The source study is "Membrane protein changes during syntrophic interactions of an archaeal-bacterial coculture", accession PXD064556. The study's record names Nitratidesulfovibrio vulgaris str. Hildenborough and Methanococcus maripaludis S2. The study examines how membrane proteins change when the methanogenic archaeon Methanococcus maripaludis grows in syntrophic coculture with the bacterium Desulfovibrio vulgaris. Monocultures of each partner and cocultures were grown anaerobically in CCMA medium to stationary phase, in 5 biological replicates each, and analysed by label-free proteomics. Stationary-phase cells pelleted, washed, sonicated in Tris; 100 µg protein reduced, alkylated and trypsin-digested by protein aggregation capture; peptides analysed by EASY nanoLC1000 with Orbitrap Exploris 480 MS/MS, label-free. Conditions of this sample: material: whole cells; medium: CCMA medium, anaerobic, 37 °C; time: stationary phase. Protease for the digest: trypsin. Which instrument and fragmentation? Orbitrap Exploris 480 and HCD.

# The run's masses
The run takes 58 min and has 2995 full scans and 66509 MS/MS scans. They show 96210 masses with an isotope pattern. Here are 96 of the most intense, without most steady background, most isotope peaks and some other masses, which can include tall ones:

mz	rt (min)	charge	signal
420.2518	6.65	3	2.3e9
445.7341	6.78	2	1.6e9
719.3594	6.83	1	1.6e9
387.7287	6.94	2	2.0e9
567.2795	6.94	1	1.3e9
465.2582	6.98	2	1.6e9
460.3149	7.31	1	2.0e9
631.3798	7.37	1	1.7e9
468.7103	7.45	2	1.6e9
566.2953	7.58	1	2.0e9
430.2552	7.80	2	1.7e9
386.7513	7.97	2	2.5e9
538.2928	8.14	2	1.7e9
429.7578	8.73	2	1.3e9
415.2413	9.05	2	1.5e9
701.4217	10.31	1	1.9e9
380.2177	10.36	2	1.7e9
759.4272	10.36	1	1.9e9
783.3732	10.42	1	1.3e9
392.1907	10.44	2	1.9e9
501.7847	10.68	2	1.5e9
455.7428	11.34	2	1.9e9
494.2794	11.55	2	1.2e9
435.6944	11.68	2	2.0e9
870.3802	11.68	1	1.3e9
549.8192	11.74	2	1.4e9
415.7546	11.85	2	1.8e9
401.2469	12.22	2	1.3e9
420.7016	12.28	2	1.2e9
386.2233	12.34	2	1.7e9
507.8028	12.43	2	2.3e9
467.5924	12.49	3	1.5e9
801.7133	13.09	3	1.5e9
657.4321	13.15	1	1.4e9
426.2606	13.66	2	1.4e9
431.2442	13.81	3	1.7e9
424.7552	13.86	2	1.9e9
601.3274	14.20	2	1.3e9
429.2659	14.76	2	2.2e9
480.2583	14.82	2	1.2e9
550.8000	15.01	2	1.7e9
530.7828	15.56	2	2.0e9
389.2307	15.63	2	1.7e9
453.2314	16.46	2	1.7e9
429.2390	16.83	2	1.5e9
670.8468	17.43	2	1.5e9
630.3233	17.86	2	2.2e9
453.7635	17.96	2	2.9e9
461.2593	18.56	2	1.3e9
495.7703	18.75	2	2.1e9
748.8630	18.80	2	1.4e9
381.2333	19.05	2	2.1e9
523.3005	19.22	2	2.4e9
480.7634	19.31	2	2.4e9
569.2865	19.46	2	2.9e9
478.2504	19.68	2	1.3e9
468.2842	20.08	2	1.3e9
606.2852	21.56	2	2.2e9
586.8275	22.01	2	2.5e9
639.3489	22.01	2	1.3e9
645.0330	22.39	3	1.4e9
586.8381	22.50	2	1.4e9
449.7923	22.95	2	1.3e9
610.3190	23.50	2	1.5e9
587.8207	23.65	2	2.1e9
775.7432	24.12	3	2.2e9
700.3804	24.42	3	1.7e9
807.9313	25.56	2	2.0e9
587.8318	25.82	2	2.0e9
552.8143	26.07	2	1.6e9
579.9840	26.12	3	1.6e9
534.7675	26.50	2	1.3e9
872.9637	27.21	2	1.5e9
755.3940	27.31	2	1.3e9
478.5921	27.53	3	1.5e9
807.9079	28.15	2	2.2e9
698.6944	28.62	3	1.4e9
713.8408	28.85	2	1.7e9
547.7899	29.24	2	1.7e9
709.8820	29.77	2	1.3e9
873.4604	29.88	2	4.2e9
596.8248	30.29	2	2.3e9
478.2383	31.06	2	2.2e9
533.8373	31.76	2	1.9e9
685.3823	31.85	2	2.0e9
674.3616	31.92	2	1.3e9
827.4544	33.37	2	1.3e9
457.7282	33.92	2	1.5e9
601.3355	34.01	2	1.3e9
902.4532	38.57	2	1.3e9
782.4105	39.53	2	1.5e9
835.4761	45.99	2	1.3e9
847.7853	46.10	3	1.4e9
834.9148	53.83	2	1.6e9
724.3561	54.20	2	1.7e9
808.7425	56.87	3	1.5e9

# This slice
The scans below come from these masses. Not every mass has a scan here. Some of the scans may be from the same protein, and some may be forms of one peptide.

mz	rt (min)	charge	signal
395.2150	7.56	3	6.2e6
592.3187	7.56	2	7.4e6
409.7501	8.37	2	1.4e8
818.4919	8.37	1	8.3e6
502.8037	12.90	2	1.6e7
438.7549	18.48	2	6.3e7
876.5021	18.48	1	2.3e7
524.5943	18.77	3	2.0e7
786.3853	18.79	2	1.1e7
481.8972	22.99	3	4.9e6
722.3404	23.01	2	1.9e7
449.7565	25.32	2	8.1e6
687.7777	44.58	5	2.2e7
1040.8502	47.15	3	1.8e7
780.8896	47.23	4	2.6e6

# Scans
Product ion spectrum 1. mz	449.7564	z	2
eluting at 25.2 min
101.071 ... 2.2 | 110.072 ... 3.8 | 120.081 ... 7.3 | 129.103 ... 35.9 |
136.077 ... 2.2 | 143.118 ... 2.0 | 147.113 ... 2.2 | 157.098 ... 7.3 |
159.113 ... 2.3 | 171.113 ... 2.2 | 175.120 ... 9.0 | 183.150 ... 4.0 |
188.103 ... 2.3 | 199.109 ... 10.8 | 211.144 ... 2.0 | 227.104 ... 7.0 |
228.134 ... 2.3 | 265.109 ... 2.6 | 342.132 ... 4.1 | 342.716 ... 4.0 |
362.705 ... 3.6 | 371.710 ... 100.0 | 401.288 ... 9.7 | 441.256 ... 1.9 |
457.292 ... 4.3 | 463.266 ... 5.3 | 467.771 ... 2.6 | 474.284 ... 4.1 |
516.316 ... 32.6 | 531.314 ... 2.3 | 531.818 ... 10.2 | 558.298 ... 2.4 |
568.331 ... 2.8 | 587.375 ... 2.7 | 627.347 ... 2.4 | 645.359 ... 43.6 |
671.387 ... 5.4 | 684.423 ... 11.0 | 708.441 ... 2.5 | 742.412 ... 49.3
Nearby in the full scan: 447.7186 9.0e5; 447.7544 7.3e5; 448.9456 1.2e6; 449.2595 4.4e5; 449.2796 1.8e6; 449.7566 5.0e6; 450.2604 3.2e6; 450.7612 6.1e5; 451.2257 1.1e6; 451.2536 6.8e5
Peaks accounted for:
175.120  y1 +R
401.288  y3 +LL
516.316  y4 +D
645.359  y5 +E
742.412  y6 +P
371.710  y6^2+
157.098  b2 +GV
627.347  y5-18
362.705  y6-18^2+
129.103  a2
199.109  PE-28 internal
227.104  PE internal
342.132  PED internal
Assignment: GVPEDLLR
Reliability: 0.99
Source protein: fructose-bisphosphate aldolase (fba, Q72A54, Nitratidesulfovibrio vulgaris)

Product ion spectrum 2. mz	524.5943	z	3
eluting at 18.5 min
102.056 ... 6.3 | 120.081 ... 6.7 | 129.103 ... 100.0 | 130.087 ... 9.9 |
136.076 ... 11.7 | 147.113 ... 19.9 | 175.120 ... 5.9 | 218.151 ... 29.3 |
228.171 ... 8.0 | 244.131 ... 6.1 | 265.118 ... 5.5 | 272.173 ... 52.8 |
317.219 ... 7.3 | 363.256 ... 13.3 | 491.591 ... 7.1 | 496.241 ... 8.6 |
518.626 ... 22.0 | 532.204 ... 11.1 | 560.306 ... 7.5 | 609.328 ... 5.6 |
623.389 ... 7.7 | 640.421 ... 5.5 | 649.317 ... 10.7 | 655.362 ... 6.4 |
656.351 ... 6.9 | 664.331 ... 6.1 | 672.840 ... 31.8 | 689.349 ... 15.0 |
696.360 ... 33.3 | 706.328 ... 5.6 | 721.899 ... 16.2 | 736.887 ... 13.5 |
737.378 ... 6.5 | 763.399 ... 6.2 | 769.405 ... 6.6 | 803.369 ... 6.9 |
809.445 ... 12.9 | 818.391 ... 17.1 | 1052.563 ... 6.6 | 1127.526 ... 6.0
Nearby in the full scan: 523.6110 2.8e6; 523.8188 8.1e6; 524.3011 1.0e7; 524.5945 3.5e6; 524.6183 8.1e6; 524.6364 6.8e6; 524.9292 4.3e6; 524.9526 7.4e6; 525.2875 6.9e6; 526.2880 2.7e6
Peaks accounted for:
175.120  y1 +R
272.173  y2 +P
706.328  y6
803.369  y7 +P
655.362  b5
769.405  b6 +N
102.056  imm(E)
120.081  imm(F)
Assignment: KHFIENPGDFDPR
Reliability: 0.90
Source protein: fructose-bisphosphate aldolase (fba, Q72A54, Nitratidesulfovibrio vulgaris)
Probably co-isolated: VKYEDKISLYDAK [z=3] - y1 147.113, y2 218.151, b2 228.171, y4 496.241, y5 609.328, y6 696.360, b6 763.399, y7 809.445, y9 1052.563

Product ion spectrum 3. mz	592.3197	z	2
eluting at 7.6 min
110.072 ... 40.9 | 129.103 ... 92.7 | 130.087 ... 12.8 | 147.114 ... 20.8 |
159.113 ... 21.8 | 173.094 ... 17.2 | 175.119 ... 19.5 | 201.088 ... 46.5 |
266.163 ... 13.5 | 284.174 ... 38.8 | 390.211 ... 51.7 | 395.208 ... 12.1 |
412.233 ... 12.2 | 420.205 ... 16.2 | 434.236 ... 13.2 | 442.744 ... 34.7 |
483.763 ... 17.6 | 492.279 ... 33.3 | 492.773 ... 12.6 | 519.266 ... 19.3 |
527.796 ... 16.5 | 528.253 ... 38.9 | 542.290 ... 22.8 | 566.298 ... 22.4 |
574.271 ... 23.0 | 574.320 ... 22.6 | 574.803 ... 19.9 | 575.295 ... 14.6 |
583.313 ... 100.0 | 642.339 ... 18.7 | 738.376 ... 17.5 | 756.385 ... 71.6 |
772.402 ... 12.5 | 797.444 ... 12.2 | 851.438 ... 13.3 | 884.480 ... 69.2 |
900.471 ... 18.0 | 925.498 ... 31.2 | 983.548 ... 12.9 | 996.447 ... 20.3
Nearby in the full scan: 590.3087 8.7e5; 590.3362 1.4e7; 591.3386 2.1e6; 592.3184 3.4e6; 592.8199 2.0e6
Peaks accounted for:
147.114  y1 +K
284.174  y2 +H
412.233  y3 +Q
642.339  y5 +MV
756.385  y6 +N
884.480  y7 +K
442.744  y7^2+
983.548  y8 +V
492.279  y8^2+
527.796  y9^2+ +A
201.088  b2 +EA
542.290  b5 +VKN
772.402  b7 +MV
900.471  b8 +Q
519.266  b9^2+ +H
129.103  y1-18
130.087  y1-17
266.163  y2-18
395.208  y3-17
434.236  y7-17^2+
483.763  y8-17^2+
173.094  a2
583.313  precursor-18^2+
110.072  imm(H)
Assignment: EAVKNMVQHK
Reliability: 0.99
Source protein: fructose-bisphosphate aldolase (fba, Q72A54, Nitratidesulfovibrio vulgaris)

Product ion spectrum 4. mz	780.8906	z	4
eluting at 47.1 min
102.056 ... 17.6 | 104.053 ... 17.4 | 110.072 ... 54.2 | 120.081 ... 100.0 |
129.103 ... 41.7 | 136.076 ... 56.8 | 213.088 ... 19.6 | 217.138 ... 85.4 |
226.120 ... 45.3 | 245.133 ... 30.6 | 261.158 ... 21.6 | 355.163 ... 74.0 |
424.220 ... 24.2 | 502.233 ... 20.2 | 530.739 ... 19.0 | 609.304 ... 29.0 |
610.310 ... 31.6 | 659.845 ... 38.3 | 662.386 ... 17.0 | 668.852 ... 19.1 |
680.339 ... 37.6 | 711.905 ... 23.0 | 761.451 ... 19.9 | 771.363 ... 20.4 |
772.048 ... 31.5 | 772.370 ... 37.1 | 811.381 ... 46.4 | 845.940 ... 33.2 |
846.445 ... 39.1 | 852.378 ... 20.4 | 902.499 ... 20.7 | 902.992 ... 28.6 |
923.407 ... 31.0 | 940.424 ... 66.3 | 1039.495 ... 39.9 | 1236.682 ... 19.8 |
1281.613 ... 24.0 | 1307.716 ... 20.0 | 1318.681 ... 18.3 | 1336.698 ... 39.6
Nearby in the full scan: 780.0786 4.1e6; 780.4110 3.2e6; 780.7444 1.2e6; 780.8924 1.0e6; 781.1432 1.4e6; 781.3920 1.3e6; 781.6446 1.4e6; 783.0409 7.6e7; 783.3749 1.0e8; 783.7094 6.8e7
Peaks accounted for:
261.158  y3 +GGK
424.220  y4 +Y
609.304  y6 +NA
680.339  y7 +A
811.381  y8 +M
940.424  y9 +E
1039.495  y10 +V
245.133  b2 +ML
129.103  y1-18
923.407  y9-17
217.138  a2
213.088  PD internal
226.120  PQ internal
355.163  PQE internal
502.233  PQEF internal
102.056  imm(E)
104.053  imm(M)
110.072  imm(H)
120.081  imm(F)
136.076  imm(Y)
Assignment: MLPDYPLVLHGASSVPQEFVEMANAYGGK
Reliability: 0.90
Source protein: fructose-bisphosphate aldolase (fba, Q72A54, Nitratidesulfovibrio vulgaris)

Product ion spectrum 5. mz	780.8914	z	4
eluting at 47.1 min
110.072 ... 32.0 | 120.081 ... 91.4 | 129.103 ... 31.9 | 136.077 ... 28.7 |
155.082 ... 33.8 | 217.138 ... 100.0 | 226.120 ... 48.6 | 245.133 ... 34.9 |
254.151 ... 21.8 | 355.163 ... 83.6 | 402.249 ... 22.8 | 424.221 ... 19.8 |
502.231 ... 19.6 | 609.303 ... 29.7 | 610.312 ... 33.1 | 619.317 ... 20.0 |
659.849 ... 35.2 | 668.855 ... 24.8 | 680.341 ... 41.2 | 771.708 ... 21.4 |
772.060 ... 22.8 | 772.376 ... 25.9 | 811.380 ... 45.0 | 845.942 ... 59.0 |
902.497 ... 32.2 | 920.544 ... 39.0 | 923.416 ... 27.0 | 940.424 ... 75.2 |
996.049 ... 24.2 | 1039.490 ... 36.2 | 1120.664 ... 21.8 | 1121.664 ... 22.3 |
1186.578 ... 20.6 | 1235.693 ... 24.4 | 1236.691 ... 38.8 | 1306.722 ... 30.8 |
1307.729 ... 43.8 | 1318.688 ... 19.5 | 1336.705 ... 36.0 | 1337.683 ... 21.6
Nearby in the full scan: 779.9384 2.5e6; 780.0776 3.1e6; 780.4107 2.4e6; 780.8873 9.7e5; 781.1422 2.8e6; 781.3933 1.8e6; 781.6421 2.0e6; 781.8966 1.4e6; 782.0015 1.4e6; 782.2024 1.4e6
Same precursor as scan 4 and at about the same time. The peaks in common include that scan's b2, y4, y6, y7, y8, y9 and y10.
Peaks accounted for:
424.221  y4
609.303  y6 +NA
680.341  y7 +A
811.380  y8 +M
940.424  y9 +E
1039.490  y10 +V
245.133  b2 +ML
129.103  y1-18
217.138  a2
355.163  PQE internal
502.231  PQEF internal
110.072  imm(H)
120.081  imm(F)
136.077  imm(Y)
Assignment: MLPDYPLVLHGASSVPQEFVEMANAYGGK
Reliability: 0.90
Source protein: fructose-bisphosphate aldolase (fba, Q72A54, Nitratidesulfovibrio vulgaris)

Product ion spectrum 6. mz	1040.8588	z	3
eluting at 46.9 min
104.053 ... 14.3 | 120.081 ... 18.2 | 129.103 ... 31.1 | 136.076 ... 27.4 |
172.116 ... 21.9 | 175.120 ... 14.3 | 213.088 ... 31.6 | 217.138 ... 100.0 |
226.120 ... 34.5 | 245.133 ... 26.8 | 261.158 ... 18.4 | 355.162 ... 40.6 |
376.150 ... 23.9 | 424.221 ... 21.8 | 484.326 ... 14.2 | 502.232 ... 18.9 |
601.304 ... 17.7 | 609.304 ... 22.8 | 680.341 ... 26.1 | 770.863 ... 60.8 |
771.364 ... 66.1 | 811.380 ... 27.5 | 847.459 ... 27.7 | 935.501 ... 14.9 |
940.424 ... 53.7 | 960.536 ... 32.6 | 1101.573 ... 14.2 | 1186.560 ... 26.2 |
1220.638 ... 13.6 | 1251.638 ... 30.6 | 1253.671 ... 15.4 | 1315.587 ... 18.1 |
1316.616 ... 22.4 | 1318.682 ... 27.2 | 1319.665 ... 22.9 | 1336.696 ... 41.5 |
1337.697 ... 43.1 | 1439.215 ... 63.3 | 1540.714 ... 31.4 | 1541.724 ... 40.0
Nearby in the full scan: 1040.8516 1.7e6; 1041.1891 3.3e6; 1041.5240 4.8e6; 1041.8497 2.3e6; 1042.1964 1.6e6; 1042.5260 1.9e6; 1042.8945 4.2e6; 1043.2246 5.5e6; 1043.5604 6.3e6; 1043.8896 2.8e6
The same neutral mass as scan 5, in a different charge state and at about the same time. The peaks in common include that scan's b2, y4, y6, y7, y8 and y9.
Peaks accounted for:
261.158  y3 +GGK
424.221  y4 +Y
609.304  y6 +NA
680.341  y7 +A
811.380  y8 +M
940.424  y9 +E
1186.560  y11 +FV
1540.714  y14 +PQE
770.863  y14^2+
245.133  b2 +ML
129.103  y1-18
217.138  a2
213.088  PD internal
226.120  PQ internal
355.162  PQE internal
376.150  PDY internal
502.232  PQEF internal
601.304  PQEFV internal
104.053  imm(M)
120.081  imm(F)
136.076  imm(Y)
771.364  y14^2+ M+1
1541.724  y14 M+1
Assignment: MLPDYPLVLHGASSVPQEFVEMANAYGGK
Reliability: 0.90
Source protein: fructose-bisphosphate aldolase (fba, Q72A54, Nitratidesulfovibrio vulgaris)

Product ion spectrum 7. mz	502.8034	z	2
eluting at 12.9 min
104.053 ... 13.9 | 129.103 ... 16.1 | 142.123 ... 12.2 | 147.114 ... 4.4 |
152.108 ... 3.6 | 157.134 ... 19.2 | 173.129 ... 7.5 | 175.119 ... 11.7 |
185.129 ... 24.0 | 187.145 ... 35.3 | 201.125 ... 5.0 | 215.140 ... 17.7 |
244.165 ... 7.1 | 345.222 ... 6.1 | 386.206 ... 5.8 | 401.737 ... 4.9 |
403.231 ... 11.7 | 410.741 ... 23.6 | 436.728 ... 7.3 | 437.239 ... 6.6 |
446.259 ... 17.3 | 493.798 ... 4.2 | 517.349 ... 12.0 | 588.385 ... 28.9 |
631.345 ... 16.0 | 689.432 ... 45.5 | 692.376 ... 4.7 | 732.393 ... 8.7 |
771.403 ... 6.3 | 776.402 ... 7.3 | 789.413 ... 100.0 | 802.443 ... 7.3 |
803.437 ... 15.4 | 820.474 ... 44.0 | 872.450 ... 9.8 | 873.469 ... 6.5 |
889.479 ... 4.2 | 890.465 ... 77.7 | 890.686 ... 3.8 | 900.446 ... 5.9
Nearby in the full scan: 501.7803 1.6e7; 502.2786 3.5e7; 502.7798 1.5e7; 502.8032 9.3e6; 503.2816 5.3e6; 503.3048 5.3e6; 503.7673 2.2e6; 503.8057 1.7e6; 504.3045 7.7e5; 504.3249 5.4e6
Peaks accounted for:
147.114  y1 +K
517.349  y4 +TIR
588.385  y5 +A
689.432  y6 +T
345.222  y6^2+
820.474  y7 +M
410.741  y7^2+
446.259  y8^2+ +A
185.129  b2 +LA
129.103  y1-18
401.737  y7-18^2+
157.134  a2
493.798  precursor-18^2+
104.053  imm(M)
Assignment: LAMTATIRK
Reliability: 0.99
Source protein: fructose-bisphosphate aldolase (fba, Q72A54, Nitratidesulfovibrio vulgaris)
Probably co-isolated: ITGTEVVER [z=2] - y1 175.119, b2 215.140, y3 403.231, y5 631.345, y6 732.393, y7 789.413, y8 890.465

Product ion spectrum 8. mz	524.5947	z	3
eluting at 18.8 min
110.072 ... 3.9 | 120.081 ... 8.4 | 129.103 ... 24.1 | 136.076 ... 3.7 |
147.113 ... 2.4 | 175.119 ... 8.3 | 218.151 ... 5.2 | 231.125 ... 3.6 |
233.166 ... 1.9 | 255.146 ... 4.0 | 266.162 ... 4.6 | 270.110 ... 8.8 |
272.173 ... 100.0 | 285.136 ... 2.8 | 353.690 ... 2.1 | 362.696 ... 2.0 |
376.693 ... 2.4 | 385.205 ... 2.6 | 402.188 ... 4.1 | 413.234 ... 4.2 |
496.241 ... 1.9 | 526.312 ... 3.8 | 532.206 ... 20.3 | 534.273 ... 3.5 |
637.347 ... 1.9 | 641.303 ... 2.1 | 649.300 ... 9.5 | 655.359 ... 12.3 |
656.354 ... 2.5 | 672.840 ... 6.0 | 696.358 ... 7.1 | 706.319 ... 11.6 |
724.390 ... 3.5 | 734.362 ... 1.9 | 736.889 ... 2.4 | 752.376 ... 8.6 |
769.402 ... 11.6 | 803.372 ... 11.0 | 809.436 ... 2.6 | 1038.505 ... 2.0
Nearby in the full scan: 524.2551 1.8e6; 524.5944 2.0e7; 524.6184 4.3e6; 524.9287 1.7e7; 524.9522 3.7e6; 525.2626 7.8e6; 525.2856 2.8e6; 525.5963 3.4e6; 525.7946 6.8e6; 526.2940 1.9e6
The same precursor as scan 2 and at about the same time. Recurring here: scan 2's b5, b6, y1, y2, y6 and y7.
Peaks accounted for:
175.119  y1 +R
272.173  y2 +P
534.273  y4 +FD
649.300  y5 +D
706.319  y6 +G
803.372  y7 +P
402.188  y7^2+
266.162  b2 +KH
413.234  b3 +F
526.312  b4 +I
655.359  b5 +E
769.402  b6 +N
385.205  b6^2+
1038.505  b9 +PGD
255.146  y2-17
637.347  b5-18
752.376  b6-17
376.693  b6-17^2+
270.110  PGD internal
285.136  HF internal
532.206  PGDFD internal
110.072  imm(H)
120.081  imm(F)
Assignment: KHFIENPGDFDPR
Reliability: 0.99
Source protein: fructose-bisphosphate aldolase (fba, Q72A54, Nitratidesulfovibrio vulgaris)

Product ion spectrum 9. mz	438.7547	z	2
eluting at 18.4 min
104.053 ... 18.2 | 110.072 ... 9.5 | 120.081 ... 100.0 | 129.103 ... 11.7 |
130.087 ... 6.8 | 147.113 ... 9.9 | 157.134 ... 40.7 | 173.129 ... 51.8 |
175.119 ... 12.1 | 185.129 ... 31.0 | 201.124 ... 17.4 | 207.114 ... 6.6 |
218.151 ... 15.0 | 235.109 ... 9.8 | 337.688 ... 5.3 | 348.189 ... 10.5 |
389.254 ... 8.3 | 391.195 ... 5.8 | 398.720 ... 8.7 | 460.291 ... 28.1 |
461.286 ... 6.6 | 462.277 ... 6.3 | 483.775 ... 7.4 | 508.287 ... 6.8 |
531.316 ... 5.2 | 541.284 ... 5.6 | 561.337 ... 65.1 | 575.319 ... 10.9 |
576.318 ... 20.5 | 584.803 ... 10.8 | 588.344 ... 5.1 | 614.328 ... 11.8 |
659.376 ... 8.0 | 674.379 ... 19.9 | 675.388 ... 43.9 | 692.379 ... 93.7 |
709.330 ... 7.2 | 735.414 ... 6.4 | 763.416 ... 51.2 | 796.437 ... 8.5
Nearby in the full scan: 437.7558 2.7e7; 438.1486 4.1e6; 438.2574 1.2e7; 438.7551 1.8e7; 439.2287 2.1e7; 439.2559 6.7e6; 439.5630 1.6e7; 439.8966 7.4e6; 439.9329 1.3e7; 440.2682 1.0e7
Relative to scan 7, the neutral mass is about 128.10 Da lighter. The peaks in common include that scan's b2. Shifted by that mass: that scan's y4 to 389.254 (y3 here), y5 to 460.291 (y4 here), y6 to 561.337 (y5 here), y7 to 692.379 (y6 here).
Peaks accounted for:
175.119  y1 +R
389.254  y3 +TI
460.291  y4 +A
561.337  y5 +T
692.379  y6 +M
763.416  y7 +A
185.129  b2 +LA
337.688  y6-18^2+
157.134  a2
104.053  imm(M)
Assignment: LAMTATIR
Reliability: 0.99
Source protein: fructose-bisphosphate aldolase (fba, Q72A54, Nitratidesulfovibrio vulgaris)

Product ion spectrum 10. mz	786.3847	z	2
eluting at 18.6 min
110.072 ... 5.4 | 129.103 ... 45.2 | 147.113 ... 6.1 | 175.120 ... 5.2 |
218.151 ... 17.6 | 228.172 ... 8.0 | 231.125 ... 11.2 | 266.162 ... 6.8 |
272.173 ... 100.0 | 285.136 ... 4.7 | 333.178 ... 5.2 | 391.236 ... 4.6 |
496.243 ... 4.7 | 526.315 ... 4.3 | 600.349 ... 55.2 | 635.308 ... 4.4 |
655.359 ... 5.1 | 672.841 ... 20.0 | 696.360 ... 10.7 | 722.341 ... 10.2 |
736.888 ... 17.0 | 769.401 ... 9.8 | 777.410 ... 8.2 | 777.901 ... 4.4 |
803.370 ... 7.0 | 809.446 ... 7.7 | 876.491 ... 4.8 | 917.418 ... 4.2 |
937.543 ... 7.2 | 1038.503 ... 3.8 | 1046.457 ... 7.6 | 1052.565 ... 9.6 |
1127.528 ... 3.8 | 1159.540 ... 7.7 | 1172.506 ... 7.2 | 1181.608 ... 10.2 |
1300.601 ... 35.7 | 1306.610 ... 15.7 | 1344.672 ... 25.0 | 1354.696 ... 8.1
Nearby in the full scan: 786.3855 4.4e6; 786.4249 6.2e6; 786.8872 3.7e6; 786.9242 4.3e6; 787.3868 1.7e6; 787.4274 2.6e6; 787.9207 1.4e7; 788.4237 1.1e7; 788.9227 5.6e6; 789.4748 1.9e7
The same neutral mass as scan 2, at another charge and at about the same time. Recurring here: scan 2's b5, b6, y1, y2 and y7.
Peaks accounted for:
175.120  y1 +R
272.173  y2 +P
803.370  y7
917.418  y8 +N
1046.457  y9 +E
1159.540  y10 +I
1306.610  y11 +F
722.341  y12^2+ +H
266.162  b2 +KH
526.315  b4 +FI
655.359  b5 +E
769.401  b6 +N
1038.503  b9 +PGD
1300.601  b11 +FD
285.136  HF internal
110.072  imm(H)
Assignment: KHFIENPGDFDPR
Reliability: 0.99
Source protein: fructose-bisphosphate aldolase (fba, Q72A54, Nitratidesulfovibrio vulgaris)
Probably co-isolated: VKYEDKISLYDAK [z=2] - y1 147.113, y2 218.151, b2 228.172, y3 333.178, b3 391.236, y4 496.243, b5 635.308, y6 696.360, y7 809.446, b7 876.491, y8 937.543, y9 1052.565, y10 1181.608, y11 1344.672, b11 1354.696

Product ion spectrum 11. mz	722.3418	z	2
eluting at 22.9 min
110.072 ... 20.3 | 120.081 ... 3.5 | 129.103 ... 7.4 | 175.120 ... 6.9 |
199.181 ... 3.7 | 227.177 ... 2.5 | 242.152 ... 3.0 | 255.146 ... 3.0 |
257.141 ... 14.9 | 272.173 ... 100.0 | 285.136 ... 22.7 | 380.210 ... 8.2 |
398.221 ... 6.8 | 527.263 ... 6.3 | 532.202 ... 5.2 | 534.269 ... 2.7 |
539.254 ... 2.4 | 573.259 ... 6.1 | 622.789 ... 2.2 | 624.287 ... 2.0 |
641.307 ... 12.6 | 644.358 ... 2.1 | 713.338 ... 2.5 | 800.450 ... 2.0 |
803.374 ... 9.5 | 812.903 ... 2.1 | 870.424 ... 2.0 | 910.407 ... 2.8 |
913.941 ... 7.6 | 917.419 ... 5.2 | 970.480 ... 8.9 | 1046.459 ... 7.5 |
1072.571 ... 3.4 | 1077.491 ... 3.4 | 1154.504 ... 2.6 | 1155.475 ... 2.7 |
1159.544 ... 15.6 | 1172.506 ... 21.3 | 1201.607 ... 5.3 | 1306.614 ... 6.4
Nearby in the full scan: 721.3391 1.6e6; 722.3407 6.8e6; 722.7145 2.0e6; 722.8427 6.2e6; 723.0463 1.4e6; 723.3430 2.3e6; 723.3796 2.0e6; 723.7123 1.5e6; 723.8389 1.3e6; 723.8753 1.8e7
Against scan 10, the neutral mass is about 128.09 Da lighter. The peaks in common include scan 10's y1, y2, y7, y8, y9, y10 and y11. Moved by the same mass: scan 10's b4 to 398.221 (b3 here), b5 to 527.263 (b4 here), b6 to 641.307 (b5 here), b9 to 910.407 (b8 here), b11 to 1172.506 (b10 here).
Peaks accounted for:
175.120  y1 +R
272.173  y2 +P
534.269  y4 +FD
803.374  y7 +PGD
917.419  y8 +N
1046.459  y9 +E
1159.544  y10 +I
1306.614  y11 +F
285.136  b2 +HF
398.221  b3 +I
527.263  b4 +E
641.307  b5 +N
910.407  b8 +PGD
1172.506  b10 +FD
255.146  y2-17
380.210  b3-18
624.287  b5-17
1154.504  b10-18
1155.475  b10-17
257.141  a2
713.338  precursor-18^2+
110.072  imm(H)
120.081  imm(F)
Assignment: HFIENPGDFDPR
Reliability: 0.99
Source protein: fructose-bisphosphate aldolase (fba, Q72A54, Nitratidesulfovibrio vulgaris)

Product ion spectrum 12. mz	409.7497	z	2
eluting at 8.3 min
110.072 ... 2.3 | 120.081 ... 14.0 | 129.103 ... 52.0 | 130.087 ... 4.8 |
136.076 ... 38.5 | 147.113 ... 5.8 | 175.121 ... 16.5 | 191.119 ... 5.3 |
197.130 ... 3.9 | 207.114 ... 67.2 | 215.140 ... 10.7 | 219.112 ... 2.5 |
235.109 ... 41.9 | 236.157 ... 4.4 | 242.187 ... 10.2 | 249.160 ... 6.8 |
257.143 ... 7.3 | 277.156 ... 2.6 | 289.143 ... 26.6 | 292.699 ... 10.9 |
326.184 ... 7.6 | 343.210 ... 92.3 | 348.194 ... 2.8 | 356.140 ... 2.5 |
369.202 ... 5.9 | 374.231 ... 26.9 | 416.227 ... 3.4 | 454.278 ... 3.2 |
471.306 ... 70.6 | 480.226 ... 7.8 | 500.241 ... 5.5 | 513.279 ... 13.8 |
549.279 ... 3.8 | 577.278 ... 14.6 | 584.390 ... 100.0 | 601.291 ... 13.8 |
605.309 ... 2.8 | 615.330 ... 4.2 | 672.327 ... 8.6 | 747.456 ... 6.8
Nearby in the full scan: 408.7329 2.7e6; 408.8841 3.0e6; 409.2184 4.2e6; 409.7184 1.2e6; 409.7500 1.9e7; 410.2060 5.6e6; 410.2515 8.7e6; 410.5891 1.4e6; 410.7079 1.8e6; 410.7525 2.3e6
Peaks accounted for:
175.121  y1 +R
343.210  y3 +PA
471.306  y4 +K
236.157  y4^2+
584.390  y5 +L
292.699  y5^2+
747.456  y6 +Y
374.231  y6^2+
235.109  b2 +AY
348.194  b3 +L
326.184  y3-17
454.278  y4-17
207.114  a2
242.187  LK internal
249.160  YL-28 internal
277.156  YL internal
136.076  imm(Y)
Assignment: AYLKPAR
Reliability: 0.99
Source protein: fructose-bisphosphate aldolase (fba, Q72A54, Nitratidesulfovibrio vulgaris)

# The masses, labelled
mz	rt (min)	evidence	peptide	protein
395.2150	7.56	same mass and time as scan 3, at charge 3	EAVKNMVQHK	fba
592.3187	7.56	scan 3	EAVKNMVQHK	fba
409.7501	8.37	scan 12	AYLKPAR	fba
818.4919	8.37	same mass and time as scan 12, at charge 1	AYLKPAR	fba
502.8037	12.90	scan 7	LAMTATIRK	fba
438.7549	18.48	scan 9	LAMTATIR	fba
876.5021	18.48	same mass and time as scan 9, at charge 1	LAMTATIR	fba
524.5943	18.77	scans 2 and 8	KHFIENPGDFDPR	fba
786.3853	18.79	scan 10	KHFIENPGDFDPR	fba
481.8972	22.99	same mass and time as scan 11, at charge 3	HFIENPGDFDPR	fba
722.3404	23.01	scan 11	HFIENPGDFDPR	fba
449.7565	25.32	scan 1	GVPEDLLR	fba
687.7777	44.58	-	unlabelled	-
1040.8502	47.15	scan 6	MLPDYPLVLHGASSVPQEFVEMANAYGGK	fba
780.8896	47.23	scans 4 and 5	MLPDYPLVLHGASSVPQEFVEMANAYGGK	fba

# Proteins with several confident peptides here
- Scans 1, 2, 3, 4, 5, 6, 7, 8, 9, 10, 11 and 12: 8 peptides of fructose-bisphosphate aldolase (fba, Q72A54, Nitratidesulfovibrio vulgaris). These scans cover residues 200-228, 234-241 and 259-296 of its 307 residues.